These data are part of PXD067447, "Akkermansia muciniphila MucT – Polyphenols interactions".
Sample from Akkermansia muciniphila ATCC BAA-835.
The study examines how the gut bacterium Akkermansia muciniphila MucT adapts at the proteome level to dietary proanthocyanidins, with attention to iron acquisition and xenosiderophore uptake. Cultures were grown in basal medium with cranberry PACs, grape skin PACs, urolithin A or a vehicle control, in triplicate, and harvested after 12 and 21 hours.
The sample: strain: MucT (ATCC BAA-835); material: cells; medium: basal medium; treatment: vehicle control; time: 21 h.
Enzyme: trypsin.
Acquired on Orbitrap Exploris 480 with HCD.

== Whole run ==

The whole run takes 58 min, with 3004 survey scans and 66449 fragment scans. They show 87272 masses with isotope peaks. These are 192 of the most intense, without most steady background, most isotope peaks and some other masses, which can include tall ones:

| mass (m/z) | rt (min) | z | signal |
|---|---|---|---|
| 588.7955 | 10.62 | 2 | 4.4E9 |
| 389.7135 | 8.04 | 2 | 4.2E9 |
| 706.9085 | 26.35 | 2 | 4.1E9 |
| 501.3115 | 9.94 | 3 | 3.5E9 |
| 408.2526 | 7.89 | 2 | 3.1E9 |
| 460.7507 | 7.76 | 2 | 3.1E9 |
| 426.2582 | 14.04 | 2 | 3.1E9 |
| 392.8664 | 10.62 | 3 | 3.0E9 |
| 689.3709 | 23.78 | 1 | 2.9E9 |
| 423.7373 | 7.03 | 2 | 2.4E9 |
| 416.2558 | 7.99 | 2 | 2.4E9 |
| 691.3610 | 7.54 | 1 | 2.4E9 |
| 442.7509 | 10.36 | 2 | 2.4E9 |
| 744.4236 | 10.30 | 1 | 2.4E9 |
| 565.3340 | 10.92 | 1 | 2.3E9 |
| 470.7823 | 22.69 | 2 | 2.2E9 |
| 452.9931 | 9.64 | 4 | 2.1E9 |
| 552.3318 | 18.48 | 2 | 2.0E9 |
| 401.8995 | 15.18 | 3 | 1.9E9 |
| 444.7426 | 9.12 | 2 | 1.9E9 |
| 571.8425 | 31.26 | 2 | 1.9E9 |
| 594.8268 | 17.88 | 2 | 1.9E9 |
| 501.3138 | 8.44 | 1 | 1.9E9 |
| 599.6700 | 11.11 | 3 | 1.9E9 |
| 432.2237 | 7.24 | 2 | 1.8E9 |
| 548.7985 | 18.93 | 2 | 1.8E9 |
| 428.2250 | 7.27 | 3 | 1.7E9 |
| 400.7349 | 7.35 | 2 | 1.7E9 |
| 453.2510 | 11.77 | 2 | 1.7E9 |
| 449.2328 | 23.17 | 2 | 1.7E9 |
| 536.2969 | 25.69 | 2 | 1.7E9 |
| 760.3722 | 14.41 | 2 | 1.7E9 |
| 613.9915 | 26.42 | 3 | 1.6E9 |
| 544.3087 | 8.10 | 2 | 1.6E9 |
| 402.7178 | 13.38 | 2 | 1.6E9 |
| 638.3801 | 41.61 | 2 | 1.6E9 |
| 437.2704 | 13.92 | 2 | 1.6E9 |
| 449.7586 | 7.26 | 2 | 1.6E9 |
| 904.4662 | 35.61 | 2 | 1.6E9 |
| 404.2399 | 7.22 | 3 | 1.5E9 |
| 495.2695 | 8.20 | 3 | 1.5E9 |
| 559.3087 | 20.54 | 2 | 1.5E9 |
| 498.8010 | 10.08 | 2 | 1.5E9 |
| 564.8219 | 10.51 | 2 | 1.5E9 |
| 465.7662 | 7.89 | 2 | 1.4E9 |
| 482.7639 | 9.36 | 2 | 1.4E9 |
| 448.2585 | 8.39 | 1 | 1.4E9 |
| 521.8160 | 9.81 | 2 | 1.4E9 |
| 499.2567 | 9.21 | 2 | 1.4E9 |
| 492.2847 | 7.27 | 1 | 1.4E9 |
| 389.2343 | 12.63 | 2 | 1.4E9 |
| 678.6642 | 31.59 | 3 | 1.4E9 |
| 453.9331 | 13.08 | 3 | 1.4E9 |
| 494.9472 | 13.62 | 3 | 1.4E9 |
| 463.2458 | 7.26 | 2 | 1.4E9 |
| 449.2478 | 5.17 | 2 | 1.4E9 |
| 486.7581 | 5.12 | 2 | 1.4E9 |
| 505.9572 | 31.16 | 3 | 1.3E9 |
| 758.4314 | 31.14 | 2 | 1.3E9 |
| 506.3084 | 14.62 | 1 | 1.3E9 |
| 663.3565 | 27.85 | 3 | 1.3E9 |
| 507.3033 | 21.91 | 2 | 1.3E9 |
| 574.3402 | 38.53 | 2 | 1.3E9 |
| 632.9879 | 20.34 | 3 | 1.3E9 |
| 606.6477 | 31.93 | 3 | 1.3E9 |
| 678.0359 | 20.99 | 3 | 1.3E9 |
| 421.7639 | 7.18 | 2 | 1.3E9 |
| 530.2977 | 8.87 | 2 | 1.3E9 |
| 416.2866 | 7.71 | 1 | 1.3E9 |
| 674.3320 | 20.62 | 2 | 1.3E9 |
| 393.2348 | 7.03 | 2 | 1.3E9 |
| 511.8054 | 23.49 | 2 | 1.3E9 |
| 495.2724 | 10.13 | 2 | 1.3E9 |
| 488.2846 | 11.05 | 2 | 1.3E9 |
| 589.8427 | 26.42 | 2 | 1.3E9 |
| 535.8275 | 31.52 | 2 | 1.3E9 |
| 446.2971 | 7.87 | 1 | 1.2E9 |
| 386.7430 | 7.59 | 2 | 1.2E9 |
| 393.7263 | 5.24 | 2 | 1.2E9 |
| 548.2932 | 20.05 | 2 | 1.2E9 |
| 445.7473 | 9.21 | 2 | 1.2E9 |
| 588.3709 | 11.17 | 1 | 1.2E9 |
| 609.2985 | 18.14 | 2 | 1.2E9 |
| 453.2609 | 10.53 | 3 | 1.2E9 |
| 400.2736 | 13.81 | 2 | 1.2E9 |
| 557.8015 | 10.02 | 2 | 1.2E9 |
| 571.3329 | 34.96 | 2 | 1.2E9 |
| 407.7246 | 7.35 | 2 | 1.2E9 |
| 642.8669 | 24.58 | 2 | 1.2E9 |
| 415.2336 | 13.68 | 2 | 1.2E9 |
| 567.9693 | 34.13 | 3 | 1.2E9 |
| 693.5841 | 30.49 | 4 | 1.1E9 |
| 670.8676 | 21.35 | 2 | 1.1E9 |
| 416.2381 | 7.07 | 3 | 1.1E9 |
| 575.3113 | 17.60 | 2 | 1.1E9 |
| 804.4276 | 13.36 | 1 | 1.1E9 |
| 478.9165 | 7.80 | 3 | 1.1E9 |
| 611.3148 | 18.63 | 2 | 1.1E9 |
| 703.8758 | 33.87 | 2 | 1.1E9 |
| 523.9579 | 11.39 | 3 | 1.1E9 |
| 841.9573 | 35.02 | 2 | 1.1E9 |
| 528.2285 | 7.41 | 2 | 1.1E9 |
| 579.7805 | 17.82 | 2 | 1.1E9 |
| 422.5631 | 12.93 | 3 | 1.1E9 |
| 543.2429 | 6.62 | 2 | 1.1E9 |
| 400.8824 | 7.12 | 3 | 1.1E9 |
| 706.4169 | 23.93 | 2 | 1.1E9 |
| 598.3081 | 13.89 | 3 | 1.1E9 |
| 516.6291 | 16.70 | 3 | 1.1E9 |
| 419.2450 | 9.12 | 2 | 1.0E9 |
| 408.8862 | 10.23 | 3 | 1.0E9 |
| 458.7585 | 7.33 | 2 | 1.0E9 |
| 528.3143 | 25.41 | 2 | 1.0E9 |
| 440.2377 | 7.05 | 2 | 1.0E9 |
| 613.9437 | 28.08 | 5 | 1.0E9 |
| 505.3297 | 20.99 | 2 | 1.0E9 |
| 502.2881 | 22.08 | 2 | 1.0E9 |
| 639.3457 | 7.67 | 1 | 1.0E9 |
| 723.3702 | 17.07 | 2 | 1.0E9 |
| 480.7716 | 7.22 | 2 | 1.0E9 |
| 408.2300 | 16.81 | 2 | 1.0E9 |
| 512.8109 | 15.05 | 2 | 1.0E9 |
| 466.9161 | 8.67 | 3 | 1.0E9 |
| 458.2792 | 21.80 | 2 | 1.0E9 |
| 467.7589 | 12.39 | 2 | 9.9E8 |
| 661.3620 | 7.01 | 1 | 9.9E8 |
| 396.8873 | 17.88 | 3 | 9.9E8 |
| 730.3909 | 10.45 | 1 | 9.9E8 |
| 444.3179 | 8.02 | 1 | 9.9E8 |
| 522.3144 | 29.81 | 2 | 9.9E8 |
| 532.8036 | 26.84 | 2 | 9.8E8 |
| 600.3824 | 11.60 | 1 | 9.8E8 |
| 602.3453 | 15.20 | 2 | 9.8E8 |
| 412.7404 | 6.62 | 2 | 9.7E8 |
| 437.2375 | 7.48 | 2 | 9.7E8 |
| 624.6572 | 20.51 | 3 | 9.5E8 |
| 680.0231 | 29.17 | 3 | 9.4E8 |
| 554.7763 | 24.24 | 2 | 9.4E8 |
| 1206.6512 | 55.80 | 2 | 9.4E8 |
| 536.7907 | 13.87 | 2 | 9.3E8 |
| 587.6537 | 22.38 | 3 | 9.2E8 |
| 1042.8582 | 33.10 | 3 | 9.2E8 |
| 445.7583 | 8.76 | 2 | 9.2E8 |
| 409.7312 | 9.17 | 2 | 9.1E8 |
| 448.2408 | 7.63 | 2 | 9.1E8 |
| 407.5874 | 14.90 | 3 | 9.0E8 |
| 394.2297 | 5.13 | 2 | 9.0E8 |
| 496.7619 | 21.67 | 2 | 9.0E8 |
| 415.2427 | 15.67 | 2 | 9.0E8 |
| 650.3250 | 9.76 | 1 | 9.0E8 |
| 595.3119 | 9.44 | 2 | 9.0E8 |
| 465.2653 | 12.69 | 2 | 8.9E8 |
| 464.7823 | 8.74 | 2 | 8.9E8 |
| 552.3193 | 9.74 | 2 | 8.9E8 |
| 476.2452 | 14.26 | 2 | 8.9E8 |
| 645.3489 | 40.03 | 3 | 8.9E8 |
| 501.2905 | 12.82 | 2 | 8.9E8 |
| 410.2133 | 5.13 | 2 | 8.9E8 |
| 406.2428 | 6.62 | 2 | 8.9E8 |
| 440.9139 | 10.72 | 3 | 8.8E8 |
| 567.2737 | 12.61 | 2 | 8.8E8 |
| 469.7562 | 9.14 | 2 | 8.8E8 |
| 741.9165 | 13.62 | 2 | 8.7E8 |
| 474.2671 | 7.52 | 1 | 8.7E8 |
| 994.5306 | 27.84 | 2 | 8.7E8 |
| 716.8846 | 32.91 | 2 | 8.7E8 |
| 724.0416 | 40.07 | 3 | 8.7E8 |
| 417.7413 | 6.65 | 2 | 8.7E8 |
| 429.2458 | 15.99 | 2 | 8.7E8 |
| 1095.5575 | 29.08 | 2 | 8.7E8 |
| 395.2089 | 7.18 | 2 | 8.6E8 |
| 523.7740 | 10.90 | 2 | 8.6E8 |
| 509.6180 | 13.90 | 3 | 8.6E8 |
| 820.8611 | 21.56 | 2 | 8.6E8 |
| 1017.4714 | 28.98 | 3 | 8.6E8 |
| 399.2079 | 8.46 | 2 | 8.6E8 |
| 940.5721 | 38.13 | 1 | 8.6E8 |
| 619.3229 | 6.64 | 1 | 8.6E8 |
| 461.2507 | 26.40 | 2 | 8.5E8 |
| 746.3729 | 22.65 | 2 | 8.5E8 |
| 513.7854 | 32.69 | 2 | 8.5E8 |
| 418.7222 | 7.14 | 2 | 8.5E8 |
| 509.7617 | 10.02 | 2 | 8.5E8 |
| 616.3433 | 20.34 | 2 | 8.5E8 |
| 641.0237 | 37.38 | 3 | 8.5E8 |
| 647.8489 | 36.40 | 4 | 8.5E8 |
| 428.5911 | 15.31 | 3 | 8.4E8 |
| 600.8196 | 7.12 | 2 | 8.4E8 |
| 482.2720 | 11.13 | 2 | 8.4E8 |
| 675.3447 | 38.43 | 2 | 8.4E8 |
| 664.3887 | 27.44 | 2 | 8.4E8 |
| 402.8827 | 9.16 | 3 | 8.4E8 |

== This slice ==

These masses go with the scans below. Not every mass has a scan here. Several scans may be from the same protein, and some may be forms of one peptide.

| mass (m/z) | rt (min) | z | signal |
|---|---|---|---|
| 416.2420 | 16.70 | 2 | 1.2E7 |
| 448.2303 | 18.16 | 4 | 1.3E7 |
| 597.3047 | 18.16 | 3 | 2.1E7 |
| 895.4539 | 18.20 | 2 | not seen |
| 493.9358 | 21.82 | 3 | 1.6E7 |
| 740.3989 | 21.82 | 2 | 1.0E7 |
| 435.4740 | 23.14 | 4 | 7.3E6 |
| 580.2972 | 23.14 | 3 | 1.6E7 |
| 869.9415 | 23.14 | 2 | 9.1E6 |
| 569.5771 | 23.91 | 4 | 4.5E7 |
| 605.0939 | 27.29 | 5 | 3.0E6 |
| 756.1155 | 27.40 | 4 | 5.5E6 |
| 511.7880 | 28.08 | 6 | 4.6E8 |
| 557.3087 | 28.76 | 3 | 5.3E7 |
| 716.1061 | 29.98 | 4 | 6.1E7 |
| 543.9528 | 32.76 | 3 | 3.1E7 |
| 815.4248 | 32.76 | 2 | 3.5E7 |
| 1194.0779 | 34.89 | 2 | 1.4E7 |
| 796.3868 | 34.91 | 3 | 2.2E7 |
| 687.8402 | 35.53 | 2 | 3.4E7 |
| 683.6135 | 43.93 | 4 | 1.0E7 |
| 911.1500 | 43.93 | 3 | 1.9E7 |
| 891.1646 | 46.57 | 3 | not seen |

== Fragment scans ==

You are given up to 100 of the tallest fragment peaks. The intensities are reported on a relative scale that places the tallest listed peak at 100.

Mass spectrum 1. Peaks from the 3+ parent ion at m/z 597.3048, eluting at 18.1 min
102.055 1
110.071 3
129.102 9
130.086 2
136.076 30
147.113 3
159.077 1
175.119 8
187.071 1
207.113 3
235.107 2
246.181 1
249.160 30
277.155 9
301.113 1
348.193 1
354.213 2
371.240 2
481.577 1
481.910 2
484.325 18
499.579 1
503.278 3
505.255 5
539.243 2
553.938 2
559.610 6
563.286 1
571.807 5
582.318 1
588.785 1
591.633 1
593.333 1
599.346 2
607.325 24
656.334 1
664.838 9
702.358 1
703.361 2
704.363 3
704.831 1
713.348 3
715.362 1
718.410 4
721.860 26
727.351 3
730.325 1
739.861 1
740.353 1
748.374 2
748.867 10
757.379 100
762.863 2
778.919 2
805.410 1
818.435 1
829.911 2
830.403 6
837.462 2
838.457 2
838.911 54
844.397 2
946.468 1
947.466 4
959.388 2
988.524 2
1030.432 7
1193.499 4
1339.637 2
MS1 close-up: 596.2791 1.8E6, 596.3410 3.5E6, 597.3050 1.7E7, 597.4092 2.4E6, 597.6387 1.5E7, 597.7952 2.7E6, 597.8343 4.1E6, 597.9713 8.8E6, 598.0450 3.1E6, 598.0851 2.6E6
Peak annotations:
y1 +R 175.12
y3 +PV 371.24
y4 +L 484.33
y5 +D 599.35
y8²⁺ +SYR 503.28
y9²⁺ +H 571.81
y10²⁺ +A 607.33
y11²⁺ +D 664.84
y12²⁺ +N 721.86
y12³⁺ 481.58
y13²⁺ +A 757.38
y13³⁺ 505.26
y14²⁺ +Y 838.91
y14³⁺ 559.61
b2 +IY 277.16
b3 +A 348.19
y3-NH3 354.21
y8-NH3 988.52
y12-NH3²⁺ 713.35
y13-H2O²⁺ 748.37
y13-NH3²⁺ 748.87
y14-H2O²⁺ 829.91
y14-NH3²⁺ 830.40
a2 249.16
p-NH3³⁺ 591.63
internal DA-CO 159.08
internal DA 187.07
internal YA-CO 207.11
internal YA 235.11
internal AND 301.11
immonium H 110.07
immonium Y 136.08
y12³⁺ isotope 481.91
Leading candidate: IYANDAHSYRDLPVR
Posterior probability: 0.99
Source protein: Threonine--tRNA ligase (thrS, B2UMJ4)

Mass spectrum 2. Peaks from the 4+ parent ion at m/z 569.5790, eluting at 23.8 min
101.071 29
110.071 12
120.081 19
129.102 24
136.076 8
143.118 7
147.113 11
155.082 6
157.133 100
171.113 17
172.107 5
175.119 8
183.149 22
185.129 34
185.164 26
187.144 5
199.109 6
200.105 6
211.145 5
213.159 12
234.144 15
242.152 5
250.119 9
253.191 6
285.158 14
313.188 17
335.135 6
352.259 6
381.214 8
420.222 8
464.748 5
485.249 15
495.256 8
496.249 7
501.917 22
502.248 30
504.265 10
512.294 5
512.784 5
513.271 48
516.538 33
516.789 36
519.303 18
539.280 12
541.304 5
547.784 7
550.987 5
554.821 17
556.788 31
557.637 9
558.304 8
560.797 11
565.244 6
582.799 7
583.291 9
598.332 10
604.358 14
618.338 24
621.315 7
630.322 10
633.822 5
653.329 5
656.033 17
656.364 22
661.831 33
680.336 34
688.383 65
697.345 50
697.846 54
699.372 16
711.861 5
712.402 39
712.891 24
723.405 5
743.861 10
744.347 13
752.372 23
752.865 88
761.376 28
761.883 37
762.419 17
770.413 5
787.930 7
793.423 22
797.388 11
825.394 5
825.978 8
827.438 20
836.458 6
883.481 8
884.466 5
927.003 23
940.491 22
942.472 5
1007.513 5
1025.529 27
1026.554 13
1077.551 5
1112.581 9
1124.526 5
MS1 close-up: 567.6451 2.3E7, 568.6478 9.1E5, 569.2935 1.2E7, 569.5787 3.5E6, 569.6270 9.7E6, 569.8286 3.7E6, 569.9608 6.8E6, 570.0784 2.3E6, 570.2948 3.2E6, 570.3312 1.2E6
Peak annotations:
y1 +R 175.12
y10²⁺ 519.30
y11²⁺ +A 554.82
y12²⁺ +V 604.36
y14²⁺ +TD 712.40
y16²⁺ +KV 825.98
y16³⁺ 550.99
y17²⁺ +D 883.48
y18²⁺ +S 927.00
y18³⁺ 618.34
y19³⁺ +I 656.03
y20³⁺ +P 688.38
y20⁴⁺ 516.54
b2 +VL 213.16
a2 185.16
immonium H 110.07
y20⁴⁺ isotope 516.79
y19³⁺ isotope 656.36
Leading candidate: VLPISDKVTDVAAAHRTALAAR
Posterior probability: 0.90
Source protein: Threonine--tRNA ligase (thrS, B2UMJ4)
Likely also present: AIQAGTSHFLGQNFSK/3 at m/z 569.29, with y1 147.11, b2 185.13, y2 234.14, b3 313.19, y3 381.21, y4 495.26, y6 680.34, y7 793.42, y8 940.49, y9 1077.55

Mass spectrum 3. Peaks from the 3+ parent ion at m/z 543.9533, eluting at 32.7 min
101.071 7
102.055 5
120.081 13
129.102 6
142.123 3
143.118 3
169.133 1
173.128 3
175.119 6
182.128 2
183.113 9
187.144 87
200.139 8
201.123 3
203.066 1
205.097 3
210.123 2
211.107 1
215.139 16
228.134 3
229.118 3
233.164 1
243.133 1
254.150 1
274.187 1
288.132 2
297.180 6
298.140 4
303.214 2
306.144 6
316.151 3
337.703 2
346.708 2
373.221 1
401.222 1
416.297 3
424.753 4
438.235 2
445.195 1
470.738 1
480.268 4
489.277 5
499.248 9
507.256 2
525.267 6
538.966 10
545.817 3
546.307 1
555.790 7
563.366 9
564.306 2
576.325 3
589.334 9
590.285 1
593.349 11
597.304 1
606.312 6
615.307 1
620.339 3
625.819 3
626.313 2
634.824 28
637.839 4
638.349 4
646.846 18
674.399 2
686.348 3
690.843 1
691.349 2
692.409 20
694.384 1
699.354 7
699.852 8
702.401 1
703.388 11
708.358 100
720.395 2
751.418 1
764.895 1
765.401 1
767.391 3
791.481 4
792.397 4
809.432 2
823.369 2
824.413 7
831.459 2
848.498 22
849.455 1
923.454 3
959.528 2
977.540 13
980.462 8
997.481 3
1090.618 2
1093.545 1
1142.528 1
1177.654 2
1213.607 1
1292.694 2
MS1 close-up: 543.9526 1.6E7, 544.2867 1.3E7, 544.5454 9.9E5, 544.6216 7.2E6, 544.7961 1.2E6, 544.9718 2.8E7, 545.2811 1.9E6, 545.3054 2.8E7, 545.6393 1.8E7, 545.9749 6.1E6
Peak annotations:
y1 +R 175.12
y2 +V 274.19
y4 +YR 593.35
y4²⁺ 297.18
y6 +TD 809.43
y7²⁺ +M 470.74
y8 +G 997.48
y8²⁺ 499.25
y9²⁺ +L 555.79
y10²⁺ +T 606.31
y11²⁺ +G 634.82
y12²⁺ +F 708.36
y13²⁺ +I 764.90
b2 +TI 215.14
y4-NH3 576.33
y5-NH3 691.35
y6-NH3 792.40
y8-NH3 980.46
y9-NH3 1093.55
y10-H2O²⁺ 597.30
y11-H2O²⁺ 625.82
y11-NH3²⁺ 626.31
y12-H2O²⁺ 699.35
b4-H2O 401.22
a2 187.14
internal FG 205.10
internal FGT-H2O 288.13
internal FGT 306.14
immonium F 120.08
y12-H2O²⁺ isotope 699.85
y13²⁺ isotope 765.40
Leading candidate: TIFGTLGMTDYRVR
Posterior probability: 0.99
Source protein: Threonine--tRNA ligase (thrS, B2UMJ4)

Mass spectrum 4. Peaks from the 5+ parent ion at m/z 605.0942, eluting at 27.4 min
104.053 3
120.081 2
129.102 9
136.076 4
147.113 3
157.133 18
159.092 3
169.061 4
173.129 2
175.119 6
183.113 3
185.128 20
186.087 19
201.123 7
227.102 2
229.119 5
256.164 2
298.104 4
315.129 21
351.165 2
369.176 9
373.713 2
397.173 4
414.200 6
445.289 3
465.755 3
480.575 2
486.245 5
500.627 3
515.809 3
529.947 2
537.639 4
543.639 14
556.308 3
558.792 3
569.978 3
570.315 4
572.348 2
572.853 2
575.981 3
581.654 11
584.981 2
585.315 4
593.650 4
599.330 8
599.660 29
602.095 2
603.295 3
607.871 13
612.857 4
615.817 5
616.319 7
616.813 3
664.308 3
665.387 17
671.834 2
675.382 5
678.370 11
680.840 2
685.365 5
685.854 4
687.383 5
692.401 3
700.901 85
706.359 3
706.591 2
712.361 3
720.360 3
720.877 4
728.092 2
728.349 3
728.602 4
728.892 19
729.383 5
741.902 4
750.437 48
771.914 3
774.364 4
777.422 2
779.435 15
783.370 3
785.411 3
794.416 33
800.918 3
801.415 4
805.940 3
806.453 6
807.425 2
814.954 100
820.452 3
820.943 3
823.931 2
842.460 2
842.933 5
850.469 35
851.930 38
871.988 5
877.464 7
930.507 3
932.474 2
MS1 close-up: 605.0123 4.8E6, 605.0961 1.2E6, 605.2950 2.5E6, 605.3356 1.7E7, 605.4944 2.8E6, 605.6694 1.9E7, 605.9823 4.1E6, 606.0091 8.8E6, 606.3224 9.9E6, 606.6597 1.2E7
Peak annotations:
y1 +R 175.12
y6 687.38
y8 +DK 930.51
y8²⁺ 465.76
y9²⁺ +W 558.79
y10²⁺ +N 615.82
y12³⁺ +PE 486.25
b2 +LS 201.12
b5 +MRD 603.30
b14²⁺ 783.37
y11-NH3²⁺ 671.83
y12-NH3²⁺ 720.36
b2-H2O 183.11
b14-H2O²⁺ 774.36
a2 173.13
immonium M 104.05
immonium Y 136.08
immonium W 159.09
y10²⁺ isotope 616.32
Leading candidate: LSMRDPESDKYVGSPENWDKAEQALR
Posterior probability: 0.90
Source protein: Threonine--tRNA ligase (thrS, B2UMJ4)
Likely also present: ANEVADAIRKATEAAKR/3 at m/z 605.34, with b2 186.09, b3 315.13, b4 414.20, y4 445.29, y6 675.38

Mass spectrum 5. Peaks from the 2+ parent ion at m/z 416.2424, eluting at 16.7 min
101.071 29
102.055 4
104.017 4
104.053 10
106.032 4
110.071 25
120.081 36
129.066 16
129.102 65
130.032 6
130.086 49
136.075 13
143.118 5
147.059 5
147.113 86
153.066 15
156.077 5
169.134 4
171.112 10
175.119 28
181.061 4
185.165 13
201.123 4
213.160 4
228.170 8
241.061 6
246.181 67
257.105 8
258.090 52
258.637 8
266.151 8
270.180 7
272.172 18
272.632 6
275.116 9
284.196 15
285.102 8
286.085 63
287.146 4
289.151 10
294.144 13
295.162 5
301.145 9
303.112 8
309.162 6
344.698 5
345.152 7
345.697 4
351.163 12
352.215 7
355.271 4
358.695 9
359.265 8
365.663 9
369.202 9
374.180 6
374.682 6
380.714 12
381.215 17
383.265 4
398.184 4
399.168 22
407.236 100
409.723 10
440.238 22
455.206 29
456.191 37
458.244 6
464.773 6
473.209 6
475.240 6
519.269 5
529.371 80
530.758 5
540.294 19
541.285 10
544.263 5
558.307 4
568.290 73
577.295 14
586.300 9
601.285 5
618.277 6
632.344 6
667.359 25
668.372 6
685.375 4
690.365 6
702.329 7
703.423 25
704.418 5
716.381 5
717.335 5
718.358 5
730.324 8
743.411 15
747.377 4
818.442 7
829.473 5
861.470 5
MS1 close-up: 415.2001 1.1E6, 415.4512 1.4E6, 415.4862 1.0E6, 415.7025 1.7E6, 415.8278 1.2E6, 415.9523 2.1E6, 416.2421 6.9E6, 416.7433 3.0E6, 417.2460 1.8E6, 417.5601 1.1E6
Peak annotations:
y1 +K 147.11
y2 +V 246.18
y3 +I 359.27
y5 +LG 529.37
y6 +C[Propionamide] 703.42
y6²⁺ 352.22
b2 +QC[Propionamide] 303.11
b5 +LGI 586.30
b6 +V 685.38
y1-H2O 129.10
y1-NH3 130.09
y2-H2O 228.17
b2-H2O 285.10
b2-NH3 286.09
b3-H2O 398.18
b3-NH3 399.17
b4-H2O 455.21
b4-NH3 456.19
b5-H2O 568.29
b6-H2O 667.36
a1 101.07
a2 275.12
a5 558.31
p-H2O²⁺ 407.24
internal LG-CO 143.12
internal LG 171.11
internal IV-CO 185.17
internal IV 213.16
internal GIV 270.18
internal LGI 284.20
internal LGIV 383.27
internal C[Propionamide]LGI 458.24
Leading candidate: QC[Propionamide]LGIVK
Posterior probability: 0.90
Source protein: Threonine--tRNA ligase (thrS, B2UMJ4)

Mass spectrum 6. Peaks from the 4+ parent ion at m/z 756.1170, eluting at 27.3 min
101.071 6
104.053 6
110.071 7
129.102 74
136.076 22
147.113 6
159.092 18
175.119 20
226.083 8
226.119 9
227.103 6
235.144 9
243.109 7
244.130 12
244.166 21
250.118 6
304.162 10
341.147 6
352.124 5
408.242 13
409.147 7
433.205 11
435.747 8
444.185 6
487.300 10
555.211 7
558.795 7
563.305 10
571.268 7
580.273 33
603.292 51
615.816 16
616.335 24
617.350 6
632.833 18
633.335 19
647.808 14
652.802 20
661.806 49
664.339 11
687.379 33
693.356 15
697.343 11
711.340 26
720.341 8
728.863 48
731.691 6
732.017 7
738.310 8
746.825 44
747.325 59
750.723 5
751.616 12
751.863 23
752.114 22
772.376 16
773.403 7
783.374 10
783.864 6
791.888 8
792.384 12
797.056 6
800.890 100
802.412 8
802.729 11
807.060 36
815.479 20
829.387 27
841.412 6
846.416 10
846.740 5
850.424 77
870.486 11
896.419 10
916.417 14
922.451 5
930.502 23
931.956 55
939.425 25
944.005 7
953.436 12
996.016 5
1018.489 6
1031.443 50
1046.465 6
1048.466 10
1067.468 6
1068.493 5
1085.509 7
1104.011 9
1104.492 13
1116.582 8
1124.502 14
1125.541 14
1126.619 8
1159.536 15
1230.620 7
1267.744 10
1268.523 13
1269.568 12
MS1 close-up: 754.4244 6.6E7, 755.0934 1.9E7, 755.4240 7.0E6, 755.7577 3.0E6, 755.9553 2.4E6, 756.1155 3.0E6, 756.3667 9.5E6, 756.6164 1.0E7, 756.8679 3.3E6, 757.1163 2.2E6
Same neutral mass as scan 4, at another charge and at about the same time. Recurring here: that scan's b5, b14²⁺, y1, y6, y8, y9²⁺ and y10²⁺.
Peak annotations:
y1 +R 175.12
y4 +QAL 487.30
y5 +E 616.34
y6 +A 687.38
y7 +K 815.48
y7²⁺ 408.24
y8 +D 930.50
y9 +W 1116.58
y9²⁺ 558.80
y10 +N 1230.62
y10²⁺ 615.82
y12²⁺ +PE 728.86
y13²⁺ +S 772.38
y14²⁺ +G 800.89
y15²⁺ +V 850.42
y16²⁺ +Y 931.96
y17³⁺ +K 664.34
y19³⁺ +SD 731.69
y21³⁺ +PE 807.06
b5 603.29
b7 +PE 829.39
b8 +S 916.42
b9 +D 1031.44
b10 +K 1159.54
b10²⁺ 580.27
b11²⁺ +Y 661.81
b12²⁺ +V 711.34
b14²⁺ +GS 783.37
b16²⁺ +PE 896.42
b17²⁺ +N 953.44
b18²⁺ +W 1046.47
y12-NH3²⁺ 720.34
y14-H2O²⁺ 791.89
y14-NH3²⁺ 792.38
y15-H2O²⁺ 841.41
b10-H2O²⁺ 571.27
b11-H2O²⁺ 652.80
p-H2O⁴⁺ 751.62
p-NH3⁴⁺ 751.86
internal PE 227.10
internal DK 244.13
internal PEN 341.15
immonium Q 101.07
immonium M 104.05
immonium Y 136.08
immonium W 159.09
p-NH3⁴⁺ isotope 752.11
Leading candidate: LSMRDPESDKYVGSPENWDKAEQALR
Posterior probability: 0.99
Source protein: Threonine--tRNA ligase (thrS, B2UMJ4)
Likely also present: QNGSGQMDLFEER/2 at m/z 755.83, with b2 243.11, y2 304.16, y3 433.21, b5 444.19, y5 693.36, y7 939.43, y9 1124.50

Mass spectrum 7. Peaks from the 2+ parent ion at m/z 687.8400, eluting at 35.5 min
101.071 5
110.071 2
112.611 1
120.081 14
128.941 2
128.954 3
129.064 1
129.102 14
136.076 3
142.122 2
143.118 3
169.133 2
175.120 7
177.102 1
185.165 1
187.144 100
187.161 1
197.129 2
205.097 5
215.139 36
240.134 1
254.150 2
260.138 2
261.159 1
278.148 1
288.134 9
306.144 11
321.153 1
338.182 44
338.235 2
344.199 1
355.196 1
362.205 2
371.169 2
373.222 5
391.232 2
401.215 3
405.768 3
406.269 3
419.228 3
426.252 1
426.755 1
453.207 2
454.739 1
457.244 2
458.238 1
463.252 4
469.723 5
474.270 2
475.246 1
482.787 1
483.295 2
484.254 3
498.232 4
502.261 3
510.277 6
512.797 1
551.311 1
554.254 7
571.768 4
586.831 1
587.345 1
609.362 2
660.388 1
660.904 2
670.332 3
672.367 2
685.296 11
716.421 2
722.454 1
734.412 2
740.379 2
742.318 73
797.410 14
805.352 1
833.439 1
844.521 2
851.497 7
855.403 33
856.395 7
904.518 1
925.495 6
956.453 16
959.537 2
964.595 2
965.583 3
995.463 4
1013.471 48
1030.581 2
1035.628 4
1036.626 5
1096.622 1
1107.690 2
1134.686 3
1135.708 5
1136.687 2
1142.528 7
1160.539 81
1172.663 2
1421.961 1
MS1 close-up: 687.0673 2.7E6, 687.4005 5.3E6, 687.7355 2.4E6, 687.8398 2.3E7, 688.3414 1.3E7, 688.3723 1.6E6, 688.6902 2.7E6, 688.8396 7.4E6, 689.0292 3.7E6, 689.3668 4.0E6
Relative to scan 3, this peptide measures about 255.17 Da lighter. Shared peaks include scan 3's b2 and y1. Shifted by that mass: that scan's y4 to 338.18 (y2 here), y6 to 554.25 (y4 here), y8 to 742.32 (y6 here).
Peak annotations:
y1 +R 175.12
y2 +Y 338.18
y3 +D 453.21
y4 +T 554.25
y5 +M 685.30
y6 +G 742.32
y7 +L 855.40
y8 +T 956.45
y9 +G 1013.47
y10 +F 1160.54
b2 +TI 215.14
b3 +F 362.21
b4 +G 419.23
y2-NH3 321.15
y8-H2O²⁺ 469.72
y9-H2O 995.46
y9-H2O²⁺ 498.23
y10-H2O 1142.53
y10-H2O²⁺ 571.77
b2-H2O 197.13
b3-H2O 344.20
b4-H2O 401.22
b5-H2O 502.26
b7-H2O 672.37
a2 187.14
a4 391.23
internal FG-CO 177.10
internal FG 205.10
internal IF 261.16
internal FGT-H2O 288.13
internal FGT 306.14
immonium F 120.08
immonium Y 136.08
Leading candidate: TIFGTLGMTDYR
Posterior probability: 0.99
Source protein: Threonine--tRNA ligase (thrS, B2UMJ4)
Likely also present: RPELLLELAVKGMVPHTR/3 at m/z 687.07, with y4 510.28, b6 722.45, y7 797.41, b7 851.50, b10 1134.69

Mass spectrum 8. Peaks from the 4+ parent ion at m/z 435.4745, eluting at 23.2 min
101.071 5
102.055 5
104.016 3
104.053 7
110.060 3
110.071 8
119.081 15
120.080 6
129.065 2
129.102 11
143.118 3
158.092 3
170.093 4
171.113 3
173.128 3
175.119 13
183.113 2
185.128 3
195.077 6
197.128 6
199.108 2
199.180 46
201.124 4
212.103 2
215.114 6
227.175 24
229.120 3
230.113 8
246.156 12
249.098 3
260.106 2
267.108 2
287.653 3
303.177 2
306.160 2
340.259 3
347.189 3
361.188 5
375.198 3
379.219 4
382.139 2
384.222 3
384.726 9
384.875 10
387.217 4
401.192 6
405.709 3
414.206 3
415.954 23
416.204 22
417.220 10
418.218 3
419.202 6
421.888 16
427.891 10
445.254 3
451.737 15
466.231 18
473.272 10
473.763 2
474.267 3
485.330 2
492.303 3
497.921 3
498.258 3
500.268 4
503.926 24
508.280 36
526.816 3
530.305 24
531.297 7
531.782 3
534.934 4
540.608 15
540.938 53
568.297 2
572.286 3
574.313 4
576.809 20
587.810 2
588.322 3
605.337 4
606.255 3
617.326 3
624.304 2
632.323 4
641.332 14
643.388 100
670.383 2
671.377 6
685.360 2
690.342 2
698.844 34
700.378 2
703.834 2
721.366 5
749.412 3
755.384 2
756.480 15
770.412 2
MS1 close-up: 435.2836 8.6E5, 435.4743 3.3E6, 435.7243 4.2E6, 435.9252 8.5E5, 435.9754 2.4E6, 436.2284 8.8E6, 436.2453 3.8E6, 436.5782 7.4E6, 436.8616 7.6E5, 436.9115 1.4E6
Peak annotations:
y1 +R 175.12
y2 +A 246.16
y3 +E 375.20
y5 +LE 617.33
y6²⁺ +R 387.22
y7²⁺ +E 451.74
y8²⁺ +L 508.28
y9²⁺ +H 576.81
y9³⁺ 384.88
y10²⁺ +E 641.33
y10³⁺ 427.89
y11²⁺ +D 698.84
y11³⁺ 466.23
y12²⁺ +L 755.38
y12³⁺ 503.93
b2 +TQ 230.11
y1-NH3 158.09
y9-NH3²⁺ 568.30
y10-H2O²⁺ 632.32
b2-H2O 212.10
immonium Q 101.07
immonium E 102.06
immonium H 110.07
Leading candidate: TQLDEHLERLEEAR
Posterior probability: 0.99
Source protein: Threonine--tRNA ligase (thrS, B2UMJ4)

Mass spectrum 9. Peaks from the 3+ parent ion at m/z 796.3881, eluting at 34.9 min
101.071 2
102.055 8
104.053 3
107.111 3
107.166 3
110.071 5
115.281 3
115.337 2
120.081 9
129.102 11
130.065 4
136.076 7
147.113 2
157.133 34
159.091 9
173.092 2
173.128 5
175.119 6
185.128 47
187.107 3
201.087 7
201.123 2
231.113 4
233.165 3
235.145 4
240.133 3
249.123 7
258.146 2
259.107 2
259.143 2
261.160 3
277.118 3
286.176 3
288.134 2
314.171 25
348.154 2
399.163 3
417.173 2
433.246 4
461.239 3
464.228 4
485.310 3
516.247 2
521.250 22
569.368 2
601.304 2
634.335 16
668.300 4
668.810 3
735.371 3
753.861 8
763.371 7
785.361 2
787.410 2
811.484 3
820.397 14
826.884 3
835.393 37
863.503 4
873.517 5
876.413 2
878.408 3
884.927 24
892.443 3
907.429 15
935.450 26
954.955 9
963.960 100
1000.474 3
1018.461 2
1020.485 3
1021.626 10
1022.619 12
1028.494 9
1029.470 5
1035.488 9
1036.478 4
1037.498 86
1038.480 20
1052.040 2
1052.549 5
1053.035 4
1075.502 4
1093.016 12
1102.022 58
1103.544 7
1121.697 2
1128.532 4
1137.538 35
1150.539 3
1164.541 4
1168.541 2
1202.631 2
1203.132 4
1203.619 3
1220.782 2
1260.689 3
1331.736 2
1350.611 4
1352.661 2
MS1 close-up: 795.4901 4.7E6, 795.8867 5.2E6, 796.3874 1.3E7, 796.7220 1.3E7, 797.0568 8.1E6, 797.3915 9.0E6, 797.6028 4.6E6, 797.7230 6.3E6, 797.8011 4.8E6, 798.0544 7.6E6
Peak annotations:
y1 +R 175.12
y4 +GMT 464.23
y5 +G 521.25
y6 +L 634.34
y7 +E 763.37
y8 +G 820.40
y9 +S 907.43
y10 +Q 1035.49
y11 +E 1164.54
y12 +W 1350.61
y13²⁺ +R 753.86
y14²⁺ +Y 835.39
y15²⁺ +V 884.93
y16²⁺ +T 935.45
y17²⁺ +G 963.96
y18²⁺ +F 1037.50
y19²⁺ +E 1102.02
y20²⁺ +A 1137.54
b2 +LA 185.13
b3 +E 314.17
b4 +F 461.24
b11 1352.66
y2-NH3 259.14
y10-NH3 1018.46
y14-NH3²⁺ 826.88
y15-NH3²⁺ 876.41
y17-H2O²⁺ 954.96
y18-H2O²⁺ 1028.49
y19-H2O²⁺ 1093.02
y20-H2O²⁺ 1128.53
b6-H2O 601.30
a2 157.13
a3 286.18
a4 433.25
internal AE-CO 173.09
internal TV-CO 173.13
internal AE 201.09
internal TV 201.12
internal GTV-H2O 240.13
internal EF-CO 249.12
internal GTV 258.15
internal EF-H2O 259.11
internal EF 277.12
internal AEF 348.15
immonium Q 101.07
immonium E 102.06
immonium M 104.05
immonium F 120.08
immonium Y 136.08
immonium W 159.09
Leading candidate: LAEFGTVYRWEQSGELGGMTR
Posterior probability: 0.99
Source protein: Threonine--tRNA ligase (thrS, B2UMJ4)

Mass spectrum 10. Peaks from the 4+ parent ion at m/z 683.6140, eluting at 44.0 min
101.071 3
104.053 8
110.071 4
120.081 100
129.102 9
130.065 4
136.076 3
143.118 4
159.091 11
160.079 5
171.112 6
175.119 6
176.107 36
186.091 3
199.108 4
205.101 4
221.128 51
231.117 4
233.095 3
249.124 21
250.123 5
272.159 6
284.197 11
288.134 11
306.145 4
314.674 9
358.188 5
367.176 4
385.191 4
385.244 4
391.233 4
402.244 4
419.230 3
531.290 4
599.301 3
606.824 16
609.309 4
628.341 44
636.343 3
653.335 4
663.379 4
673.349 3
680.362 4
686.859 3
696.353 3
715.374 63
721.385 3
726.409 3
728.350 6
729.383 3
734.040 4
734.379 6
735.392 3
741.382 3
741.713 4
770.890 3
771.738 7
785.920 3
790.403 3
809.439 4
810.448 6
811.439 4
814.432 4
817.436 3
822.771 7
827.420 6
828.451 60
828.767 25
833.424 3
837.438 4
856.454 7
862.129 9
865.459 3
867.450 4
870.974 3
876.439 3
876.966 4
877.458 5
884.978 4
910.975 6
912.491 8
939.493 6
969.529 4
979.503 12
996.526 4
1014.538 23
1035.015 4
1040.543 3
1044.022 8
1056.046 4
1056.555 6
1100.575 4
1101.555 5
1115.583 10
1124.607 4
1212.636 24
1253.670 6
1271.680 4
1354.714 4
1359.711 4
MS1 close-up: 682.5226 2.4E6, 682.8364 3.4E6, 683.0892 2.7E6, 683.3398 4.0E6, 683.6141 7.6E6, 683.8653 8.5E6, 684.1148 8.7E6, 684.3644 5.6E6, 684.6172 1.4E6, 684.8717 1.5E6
Peak annotations:
y1 +R 175.12
y3 +QV 402.24
y4 +E 531.29
y5 +P 628.34
y5²⁺ 314.67
y6 +S 715.37
y6²⁺ 358.19
y7 +L 828.45
y8 +W 1014.54
y9 +T 1115.58
y10 +P 1212.64
y10²⁺ 606.82
y11 +F 1359.71
y11²⁺ 680.36
y14²⁺ +EGK 837.44
y15²⁺ +F 910.98
y16²⁺ +H 979.50
y16³⁺ 653.34
y17²⁺ +E 1044.02
y17³⁺ 696.35
y18²⁺ +I 1100.58
y18³⁺ 734.04
y19³⁺ +L 771.74
y20³⁺ +L 809.44
y22³⁺ +TG 862.13
b2 +FT 249.12
b3 +G 306.15
b4 +L 419.23
b12²⁺ 686.86
b19³⁺ 734.38
y7-H2O 810.45
y7-NH3 811.44
y8-H2O 996.53
y12-H2O²⁺ 735.39
y17-H2O²⁺ 1035.02
b2-H2O 231.12
b3-H2O 288.13
b9-H2O 1040.54
b12-H2O 1354.71
a2 221.13
a4 391.23
internal GL-CO 143.12
internal GL 171.11
internal PT 199.11
internal TGL 272.16
internal GLL 284.20
internal TGLL 385.24
immonium Q 101.07
immonium H 110.07
immonium F 120.08
immonium W 159.09
Leading candidate: FTGLLIEHFEGKFPTWLSPEQVR
Posterior probability: 0.99
Source protein: Threonine--tRNA ligase (thrS, B2UMJ4)

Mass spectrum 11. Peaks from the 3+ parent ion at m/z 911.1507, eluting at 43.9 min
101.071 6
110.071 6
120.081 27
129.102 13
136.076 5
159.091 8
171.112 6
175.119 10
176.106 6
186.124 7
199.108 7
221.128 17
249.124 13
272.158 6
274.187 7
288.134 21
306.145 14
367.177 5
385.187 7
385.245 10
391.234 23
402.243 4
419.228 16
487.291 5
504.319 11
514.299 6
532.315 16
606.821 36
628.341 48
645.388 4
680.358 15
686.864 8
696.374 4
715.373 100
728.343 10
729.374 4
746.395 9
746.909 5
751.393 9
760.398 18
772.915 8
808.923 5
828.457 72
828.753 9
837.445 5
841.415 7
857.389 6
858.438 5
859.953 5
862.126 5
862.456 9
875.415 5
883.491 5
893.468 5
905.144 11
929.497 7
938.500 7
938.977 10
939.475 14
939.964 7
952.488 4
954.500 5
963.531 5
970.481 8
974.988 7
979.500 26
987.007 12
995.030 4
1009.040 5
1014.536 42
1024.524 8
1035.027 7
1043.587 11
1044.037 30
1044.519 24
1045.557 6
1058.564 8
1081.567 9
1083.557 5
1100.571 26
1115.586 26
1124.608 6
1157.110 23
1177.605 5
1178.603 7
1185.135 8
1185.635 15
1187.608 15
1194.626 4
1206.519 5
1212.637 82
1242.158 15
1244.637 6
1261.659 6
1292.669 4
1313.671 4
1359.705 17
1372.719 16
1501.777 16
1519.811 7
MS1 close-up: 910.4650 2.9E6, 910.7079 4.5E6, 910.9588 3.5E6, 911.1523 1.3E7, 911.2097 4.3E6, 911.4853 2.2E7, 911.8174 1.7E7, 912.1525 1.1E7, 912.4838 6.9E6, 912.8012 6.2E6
Same neutral mass as scan 10, in a different charge state and at about the same time. Shared peaks include that scan's y10²⁺, y11, y11²⁺, y14²⁺, y16²⁺, y17²⁺, y18²⁺ and y22³⁺.
Peak annotations:
y1 +R 175.12
y2 +V 274.19
y3 +Q 402.24
y5 +PE 628.34
y6 +S 715.37
y7 +L 828.46
y8 +W 1014.54
y9 +T 1115.59
y10 +P 1212.64
y10²⁺ 606.82
y11 +F 1359.71
y11²⁺ 680.36
y13²⁺ +GK 772.92
y14²⁺ +E 837.45
y16²⁺ +HF 979.50
y17²⁺ +E 1044.04
y18²⁺ +I 1100.57
y19²⁺ +L 1157.11
y21²⁺ +GL 1242.16
y22²⁺ +T 1292.67
y22³⁺ 862.13
b2 +FT 249.12
b3 +G 306.15
b4 +L 419.23
b5 +L 532.32
b6 +I 645.39
b9 +EHF 1058.56
b10 +E 1187.61
b11 +G 1244.64
b12 +K 1372.72
b12²⁺ 686.86
b13 +F 1519.81
b13²⁺ 760.40
b14²⁺ +P 808.92
b16²⁺ +TW 952.49
b17²⁺ +L 1009.04
y10-H2O 1194.63
y16-H2O²⁺ 970.48
y17-H2O²⁺ 1035.03
b3-H2O 288.13
b5-H2O 514.30
b13-H2O 1501.78
b13-H2O²⁺ 751.39
a2 221.13
a4 391.23
a5 504.32
p-H2O³⁺ 905.14
internal GL 171.11
internal GK 186.12
internal PT 199.11
internal TGL 272.16
internal PTW-H2O 367.18
internal PTW 385.19
internal TGLL 385.25
immonium Q 101.07
immonium H 110.07
immonium F 120.08
immonium W 159.09
y22³⁺ isotope 862.46
Leading candidate: FTGLLIEHFEGKFPTWLSPEQVR
Posterior probability: 0.99
Source protein: Threonine--tRNA ligase (thrS, B2UMJ4)

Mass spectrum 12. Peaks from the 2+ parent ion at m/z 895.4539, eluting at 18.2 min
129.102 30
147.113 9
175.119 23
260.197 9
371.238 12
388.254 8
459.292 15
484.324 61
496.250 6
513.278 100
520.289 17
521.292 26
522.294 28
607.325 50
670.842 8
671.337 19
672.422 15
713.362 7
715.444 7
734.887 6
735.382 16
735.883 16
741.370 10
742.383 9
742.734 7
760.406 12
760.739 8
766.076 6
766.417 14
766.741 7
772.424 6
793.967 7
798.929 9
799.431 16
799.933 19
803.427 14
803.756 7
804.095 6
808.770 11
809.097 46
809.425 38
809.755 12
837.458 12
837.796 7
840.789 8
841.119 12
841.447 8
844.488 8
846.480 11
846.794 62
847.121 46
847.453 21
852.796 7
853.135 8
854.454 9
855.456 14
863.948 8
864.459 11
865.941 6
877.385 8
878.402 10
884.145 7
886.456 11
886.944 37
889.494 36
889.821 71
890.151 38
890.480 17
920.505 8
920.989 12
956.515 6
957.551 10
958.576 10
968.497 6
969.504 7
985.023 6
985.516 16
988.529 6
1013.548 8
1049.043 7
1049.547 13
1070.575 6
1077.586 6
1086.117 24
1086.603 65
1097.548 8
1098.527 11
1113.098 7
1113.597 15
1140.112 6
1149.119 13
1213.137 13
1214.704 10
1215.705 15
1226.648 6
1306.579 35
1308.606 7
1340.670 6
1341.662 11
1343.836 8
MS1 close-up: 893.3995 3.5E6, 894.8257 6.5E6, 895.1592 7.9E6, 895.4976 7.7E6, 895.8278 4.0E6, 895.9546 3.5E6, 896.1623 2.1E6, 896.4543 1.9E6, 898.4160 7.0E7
Same neutral mass as scan 1, at another charge and at about the same time. Recurring here: scan 1's y1, y3, y4 and y10²⁺.
Peak annotations:
y1 +R 175.12
y3 +PV 371.24
y4 +L 484.32
y10²⁺ 607.33
b11 1306.58
y8-NH3 988.53
p-NH3²⁺ 886.94
Leading candidate: IYANDAHSYRDLPVR
Posterior probability: 0.90
Source protein: Threonine--tRNA ligase (thrS, B2UMJ4)

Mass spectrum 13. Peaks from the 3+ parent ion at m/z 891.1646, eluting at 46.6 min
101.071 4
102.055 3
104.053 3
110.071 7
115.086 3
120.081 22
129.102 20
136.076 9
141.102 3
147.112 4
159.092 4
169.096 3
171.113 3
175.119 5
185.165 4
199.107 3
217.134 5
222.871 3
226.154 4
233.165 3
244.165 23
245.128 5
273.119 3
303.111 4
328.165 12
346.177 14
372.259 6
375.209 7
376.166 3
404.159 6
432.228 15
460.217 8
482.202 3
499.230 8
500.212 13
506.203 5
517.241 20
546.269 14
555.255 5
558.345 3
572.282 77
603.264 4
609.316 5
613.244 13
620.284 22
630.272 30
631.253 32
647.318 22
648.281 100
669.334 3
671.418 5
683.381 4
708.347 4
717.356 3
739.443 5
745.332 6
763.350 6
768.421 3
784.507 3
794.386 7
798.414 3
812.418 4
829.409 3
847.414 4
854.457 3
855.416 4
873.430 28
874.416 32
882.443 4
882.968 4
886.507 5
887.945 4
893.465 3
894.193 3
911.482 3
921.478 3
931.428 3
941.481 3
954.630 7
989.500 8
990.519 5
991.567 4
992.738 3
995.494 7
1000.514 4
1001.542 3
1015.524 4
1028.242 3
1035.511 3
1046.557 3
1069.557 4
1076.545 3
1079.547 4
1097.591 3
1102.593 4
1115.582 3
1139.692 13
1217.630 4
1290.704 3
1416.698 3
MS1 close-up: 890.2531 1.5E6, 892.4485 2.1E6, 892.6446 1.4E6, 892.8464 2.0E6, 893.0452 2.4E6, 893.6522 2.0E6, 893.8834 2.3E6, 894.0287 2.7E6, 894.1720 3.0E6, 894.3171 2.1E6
Peak annotations:
y1 +K 147.11
y2 +P 244.17
y3 +K 372.26
y4 +W 558.35
y5 +L 671.42
y6 +I 784.51
y8 +GL 954.63
y10 +GQ 1139.69
y16²⁺ 893.47
b2 +LG 171.11
b7 739.44
b8 +F 886.51
b10 +CI 1102.59
b11 +D 1217.63
b11²⁺ 609.32
b13²⁺ +ES 717.36
b17²⁺ 887.95
y1-H2O 129.10
y2-H2O 226.15
b13-NH3 1416.70
b13-H2O²⁺ 708.35
immonium Q 101.07
immonium E 102.06
immonium F 120.08
immonium W 159.09
Leading candidate: LGRELGLFCIDESVGQGLILWKPK
Posterior probability: 0.99
Source protein: Threonine--tRNA ligase (thrS, B2UMJ4)

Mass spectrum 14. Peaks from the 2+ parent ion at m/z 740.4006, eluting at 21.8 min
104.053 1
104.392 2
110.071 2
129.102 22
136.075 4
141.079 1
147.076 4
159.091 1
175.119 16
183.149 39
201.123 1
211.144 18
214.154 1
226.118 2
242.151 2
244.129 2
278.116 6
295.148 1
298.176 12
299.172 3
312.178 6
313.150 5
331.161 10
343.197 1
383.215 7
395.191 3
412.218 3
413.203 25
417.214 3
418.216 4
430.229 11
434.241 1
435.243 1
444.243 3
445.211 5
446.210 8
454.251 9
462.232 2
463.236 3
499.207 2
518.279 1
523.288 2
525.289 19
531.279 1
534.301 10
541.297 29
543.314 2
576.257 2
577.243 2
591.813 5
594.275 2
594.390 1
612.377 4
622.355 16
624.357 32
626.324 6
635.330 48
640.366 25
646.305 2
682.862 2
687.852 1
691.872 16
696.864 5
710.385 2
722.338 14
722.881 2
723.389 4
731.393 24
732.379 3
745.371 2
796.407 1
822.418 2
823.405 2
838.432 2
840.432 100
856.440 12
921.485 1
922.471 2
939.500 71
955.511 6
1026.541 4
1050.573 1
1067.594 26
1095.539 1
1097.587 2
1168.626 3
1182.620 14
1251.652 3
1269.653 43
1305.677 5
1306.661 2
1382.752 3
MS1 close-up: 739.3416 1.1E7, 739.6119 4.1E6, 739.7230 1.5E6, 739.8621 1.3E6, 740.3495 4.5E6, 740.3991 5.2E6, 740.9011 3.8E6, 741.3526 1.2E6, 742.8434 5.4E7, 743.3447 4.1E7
Peak annotations:
y1 +R 175.12
y2 +H 312.18
y3 +A 383.22
y4 +A 454.25
y5 +A 525.29
y6 +V 624.36
y8 +TD 840.43
y9 +V 939.50
y10 +K 1067.59
y10²⁺ 534.30
y11 +D 1182.62
y11²⁺ 591.81
y12 +S 1269.65
y12²⁺ 635.33
y13²⁺ +I 691.87
b2 +PI 211.14
b3 +S 298.18
b4 +D 413.20
b5 +K 541.30
b6 +V 640.37
b8 +TD 856.44
b9 +V 955.51
b10 +A 1026.54
b11 +A 1097.59
b12 +A 1168.63
b13 +H 1305.68
y2-NH3 295.15
y8-H2O 822.42
y8-NH3 823.41
y9-H2O 921.49
y9-NH3 922.47
y10-NH3 1050.57
y12-H2O 1251.65
y12-H2O²⁺ 626.32
y13-H2O²⁺ 682.86
b4-H2O 395.19
b5-H2O 523.29
b6-H2O 622.36
b8-H2O 838.43
a2 183.15
p-H2O²⁺ 731.39
internal IS 201.12
internal VAA 242.15
internal DK 244.13
internal SDK-H2O 313.15
internal SDK 331.16
internal DKV 343.20
internal SDKV 430.23
internal ISDK 444.24
immonium H 110.07
Leading candidate: PISDKVTDVAAAHR
Posterior probability: 0.99
Source protein: Threonine--tRNA ligase (thrS, B2UMJ4)

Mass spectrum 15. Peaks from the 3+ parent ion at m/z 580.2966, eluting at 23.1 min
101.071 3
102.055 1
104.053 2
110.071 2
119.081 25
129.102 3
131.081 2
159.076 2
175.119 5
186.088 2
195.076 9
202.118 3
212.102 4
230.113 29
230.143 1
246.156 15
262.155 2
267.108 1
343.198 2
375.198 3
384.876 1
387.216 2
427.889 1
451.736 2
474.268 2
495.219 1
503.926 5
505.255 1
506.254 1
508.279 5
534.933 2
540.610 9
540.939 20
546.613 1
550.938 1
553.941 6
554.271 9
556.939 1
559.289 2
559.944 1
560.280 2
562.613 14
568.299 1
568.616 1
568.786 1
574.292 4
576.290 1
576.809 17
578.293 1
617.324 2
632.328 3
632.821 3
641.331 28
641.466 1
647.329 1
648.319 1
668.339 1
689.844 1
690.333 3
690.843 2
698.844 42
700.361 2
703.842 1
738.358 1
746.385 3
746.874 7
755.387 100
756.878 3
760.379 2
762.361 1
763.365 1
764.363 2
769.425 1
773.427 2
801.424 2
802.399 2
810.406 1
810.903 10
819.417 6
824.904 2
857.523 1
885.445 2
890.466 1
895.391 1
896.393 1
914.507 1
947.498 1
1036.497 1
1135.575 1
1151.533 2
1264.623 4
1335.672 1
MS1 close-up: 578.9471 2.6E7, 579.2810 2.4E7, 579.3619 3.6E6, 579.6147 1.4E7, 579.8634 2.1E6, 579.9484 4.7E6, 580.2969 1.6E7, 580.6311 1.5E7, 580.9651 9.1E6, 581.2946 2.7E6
The same neutral mass as scan 8, in a different charge state and at about the same time. The peaks in common include that scan's y6²⁺, y7²⁺, y8²⁺, y9²⁺, y10²⁺, y11²⁺, y12²⁺ and y12³⁺.
Peak annotations:
y1 +R 175.12
y2 +A 246.16
y3 +E 375.20
y5 +LE 617.32
y6 +R 773.43
y6²⁺ 387.22
y7²⁺ +E 451.74
y8²⁺ +L 508.28
y9²⁺ +H 576.81
y10²⁺ +E 641.33
y11²⁺ +D 698.84
y12²⁺ +L 755.39
y12³⁺ 503.93
y13²⁺ +Q 819.42
y13³⁺ 546.61
b2 +TQ 230.11
b3 +L 343.20
y7-NH3 885.45
y9-NH3 1135.58
y9-NH3²⁺ 568.30
y10-NH3 1264.62
y10-H2O²⁺ 632.33
y10-NH3²⁺ 632.82
y11-H2O²⁺ 689.84
y11-NH3²⁺ 690.33
y12-H2O²⁺ 746.39
y12-NH3²⁺ 746.87
y13-H2O²⁺ 810.41
y13-NH3²⁺ 810.90
b2-H2O 212.10
b12-H2O²⁺ 738.36
a2 202.12
p-H2O³⁺ 574.29
internal EH 267.11
internal LDEH 495.22
immonium Q 101.07
immonium E 102.06
immonium H 110.07
Leading candidate: TQLDEHLERLEEAR
Posterior probability: 0.99
Source protein: Threonine--tRNA ligase (thrS, B2UMJ4)
Likely also present: SAQKVQAEMDAAMQAR/3 at m/z 578.95, with b2 159.08, y4 505.26, y5 576.29, y6 647.33, y7 762.36

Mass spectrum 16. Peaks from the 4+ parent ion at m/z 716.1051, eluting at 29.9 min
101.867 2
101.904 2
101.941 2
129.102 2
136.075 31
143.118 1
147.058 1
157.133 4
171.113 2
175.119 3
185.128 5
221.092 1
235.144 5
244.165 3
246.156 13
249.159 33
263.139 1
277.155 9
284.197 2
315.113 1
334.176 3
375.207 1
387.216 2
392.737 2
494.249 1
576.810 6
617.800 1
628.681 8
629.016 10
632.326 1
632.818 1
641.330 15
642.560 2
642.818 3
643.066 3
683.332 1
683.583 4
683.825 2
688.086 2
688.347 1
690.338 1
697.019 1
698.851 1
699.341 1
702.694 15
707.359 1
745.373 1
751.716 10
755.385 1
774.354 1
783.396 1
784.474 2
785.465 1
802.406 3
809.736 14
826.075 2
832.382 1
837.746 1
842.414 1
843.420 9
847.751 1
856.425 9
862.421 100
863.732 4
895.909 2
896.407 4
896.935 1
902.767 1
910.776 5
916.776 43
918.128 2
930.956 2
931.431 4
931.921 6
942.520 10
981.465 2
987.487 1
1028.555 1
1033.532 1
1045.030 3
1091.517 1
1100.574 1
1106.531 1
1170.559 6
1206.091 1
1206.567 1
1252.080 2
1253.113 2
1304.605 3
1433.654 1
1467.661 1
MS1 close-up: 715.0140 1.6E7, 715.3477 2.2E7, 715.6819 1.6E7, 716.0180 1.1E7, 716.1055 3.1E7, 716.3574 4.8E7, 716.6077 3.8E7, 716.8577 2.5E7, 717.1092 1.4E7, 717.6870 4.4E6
Relative to scan 8, the neutral mass is about 1122.52 Da heavier. Recurring here: that scan's y1, y2, y6²⁺, y9²⁺, y10²⁺, y11²⁺ and y12²⁺.
Peak annotations:
y1 +R 175.12
y2 +A 246.16
y6²⁺ 387.22
y9²⁺ +HLE 576.81
y10²⁺ +E 641.33
y11²⁺ +D 698.85
y12²⁺ +L 755.39
y15³⁺ +RTQ 632.33
y17³⁺ +PN 702.69
y18³⁺ +F 751.72
y19³⁺ +C[Propionamide] 809.74
y20³⁺ +T 843.42
y21³⁺ +G 862.42
y22³⁺ +Y 916.78
b2 +IY 277.16
b3 +G 334.18
y10-NH3²⁺ 632.82
y11-NH3²⁺ 690.34
y17-NH3²⁺ 1045.03
b10-H2O 1206.57
a2 249.16
internal YG 221.09
immonium Y 136.08
Leading candidate: IYGTC[Propionamide]FPNRTQLDEHLERLEEAR
Posterior probability: 0.80
Close rivals: none of these - 0.20
Source protein: Threonine--tRNA ligase (thrS, B2UMJ4), if the peptide is right

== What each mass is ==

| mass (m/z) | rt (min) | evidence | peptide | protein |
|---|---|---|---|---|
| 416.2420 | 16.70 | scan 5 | QC[Propionamide]LGIVK | thrS |
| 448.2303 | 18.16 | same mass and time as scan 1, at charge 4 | IYANDAHSYRDLPVR | thrS |
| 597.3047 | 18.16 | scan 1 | IYANDAHSYRDLPVR | thrS |
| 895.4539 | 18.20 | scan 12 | IYANDAHSYRDLPVR | thrS |
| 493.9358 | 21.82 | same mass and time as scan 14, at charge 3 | PISDKVTDVAAAHR | thrS |
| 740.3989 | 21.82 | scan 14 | PISDKVTDVAAAHR | thrS |
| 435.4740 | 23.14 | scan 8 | TQLDEHLERLEEAR | thrS |
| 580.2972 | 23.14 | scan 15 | TQLDEHLERLEEAR | thrS |
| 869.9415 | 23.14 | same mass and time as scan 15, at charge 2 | TQLDEHLERLEEAR | thrS |
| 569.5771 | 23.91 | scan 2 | VLPISDKVTDVAAAHRTALAAR | thrS |
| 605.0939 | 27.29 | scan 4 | LSMRDPESDKYVGSPENWDKAEQALR | thrS |
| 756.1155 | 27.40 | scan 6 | LSMRDPESDKYVGSPENWDKAEQALR | thrS |
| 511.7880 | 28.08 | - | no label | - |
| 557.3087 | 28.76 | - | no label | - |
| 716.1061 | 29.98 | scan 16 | IYGTC[Propionamide]FPNRTQLDEHLERLEEAR (uncertain) | thrS, if the peptide is right |
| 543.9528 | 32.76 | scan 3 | TIFGTLGMTDYRVR | thrS |
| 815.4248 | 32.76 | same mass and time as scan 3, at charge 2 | TIFGTLGMTDYRVR | thrS |
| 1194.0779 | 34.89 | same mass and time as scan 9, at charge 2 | LAEFGTVYRWEQSGELGGMTR | thrS |
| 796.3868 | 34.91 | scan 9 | LAEFGTVYRWEQSGELGGMTR | thrS |
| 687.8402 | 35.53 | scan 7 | TIFGTLGMTDYR | thrS |
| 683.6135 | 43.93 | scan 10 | FTGLLIEHFEGKFPTWLSPEQVR | thrS |
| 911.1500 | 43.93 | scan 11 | FTGLLIEHFEGKFPTWLSPEQVR | thrS |
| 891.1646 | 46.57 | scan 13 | LGRELGLFCIDESVGQGLILWKPK | thrS |

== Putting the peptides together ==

- Scans 1, 2, 3, 4, 5, 6, 7, 8, 9, 10, 11, 12, 13, 14 and 15: 11 peptides of Threonine--tRNA ligase (thrS, B2UMJ4). These scans cover residues 187-200, 207-230, 326-361, 385-431 and 510-554 of its 630 residues. Scan 16 may belong here too.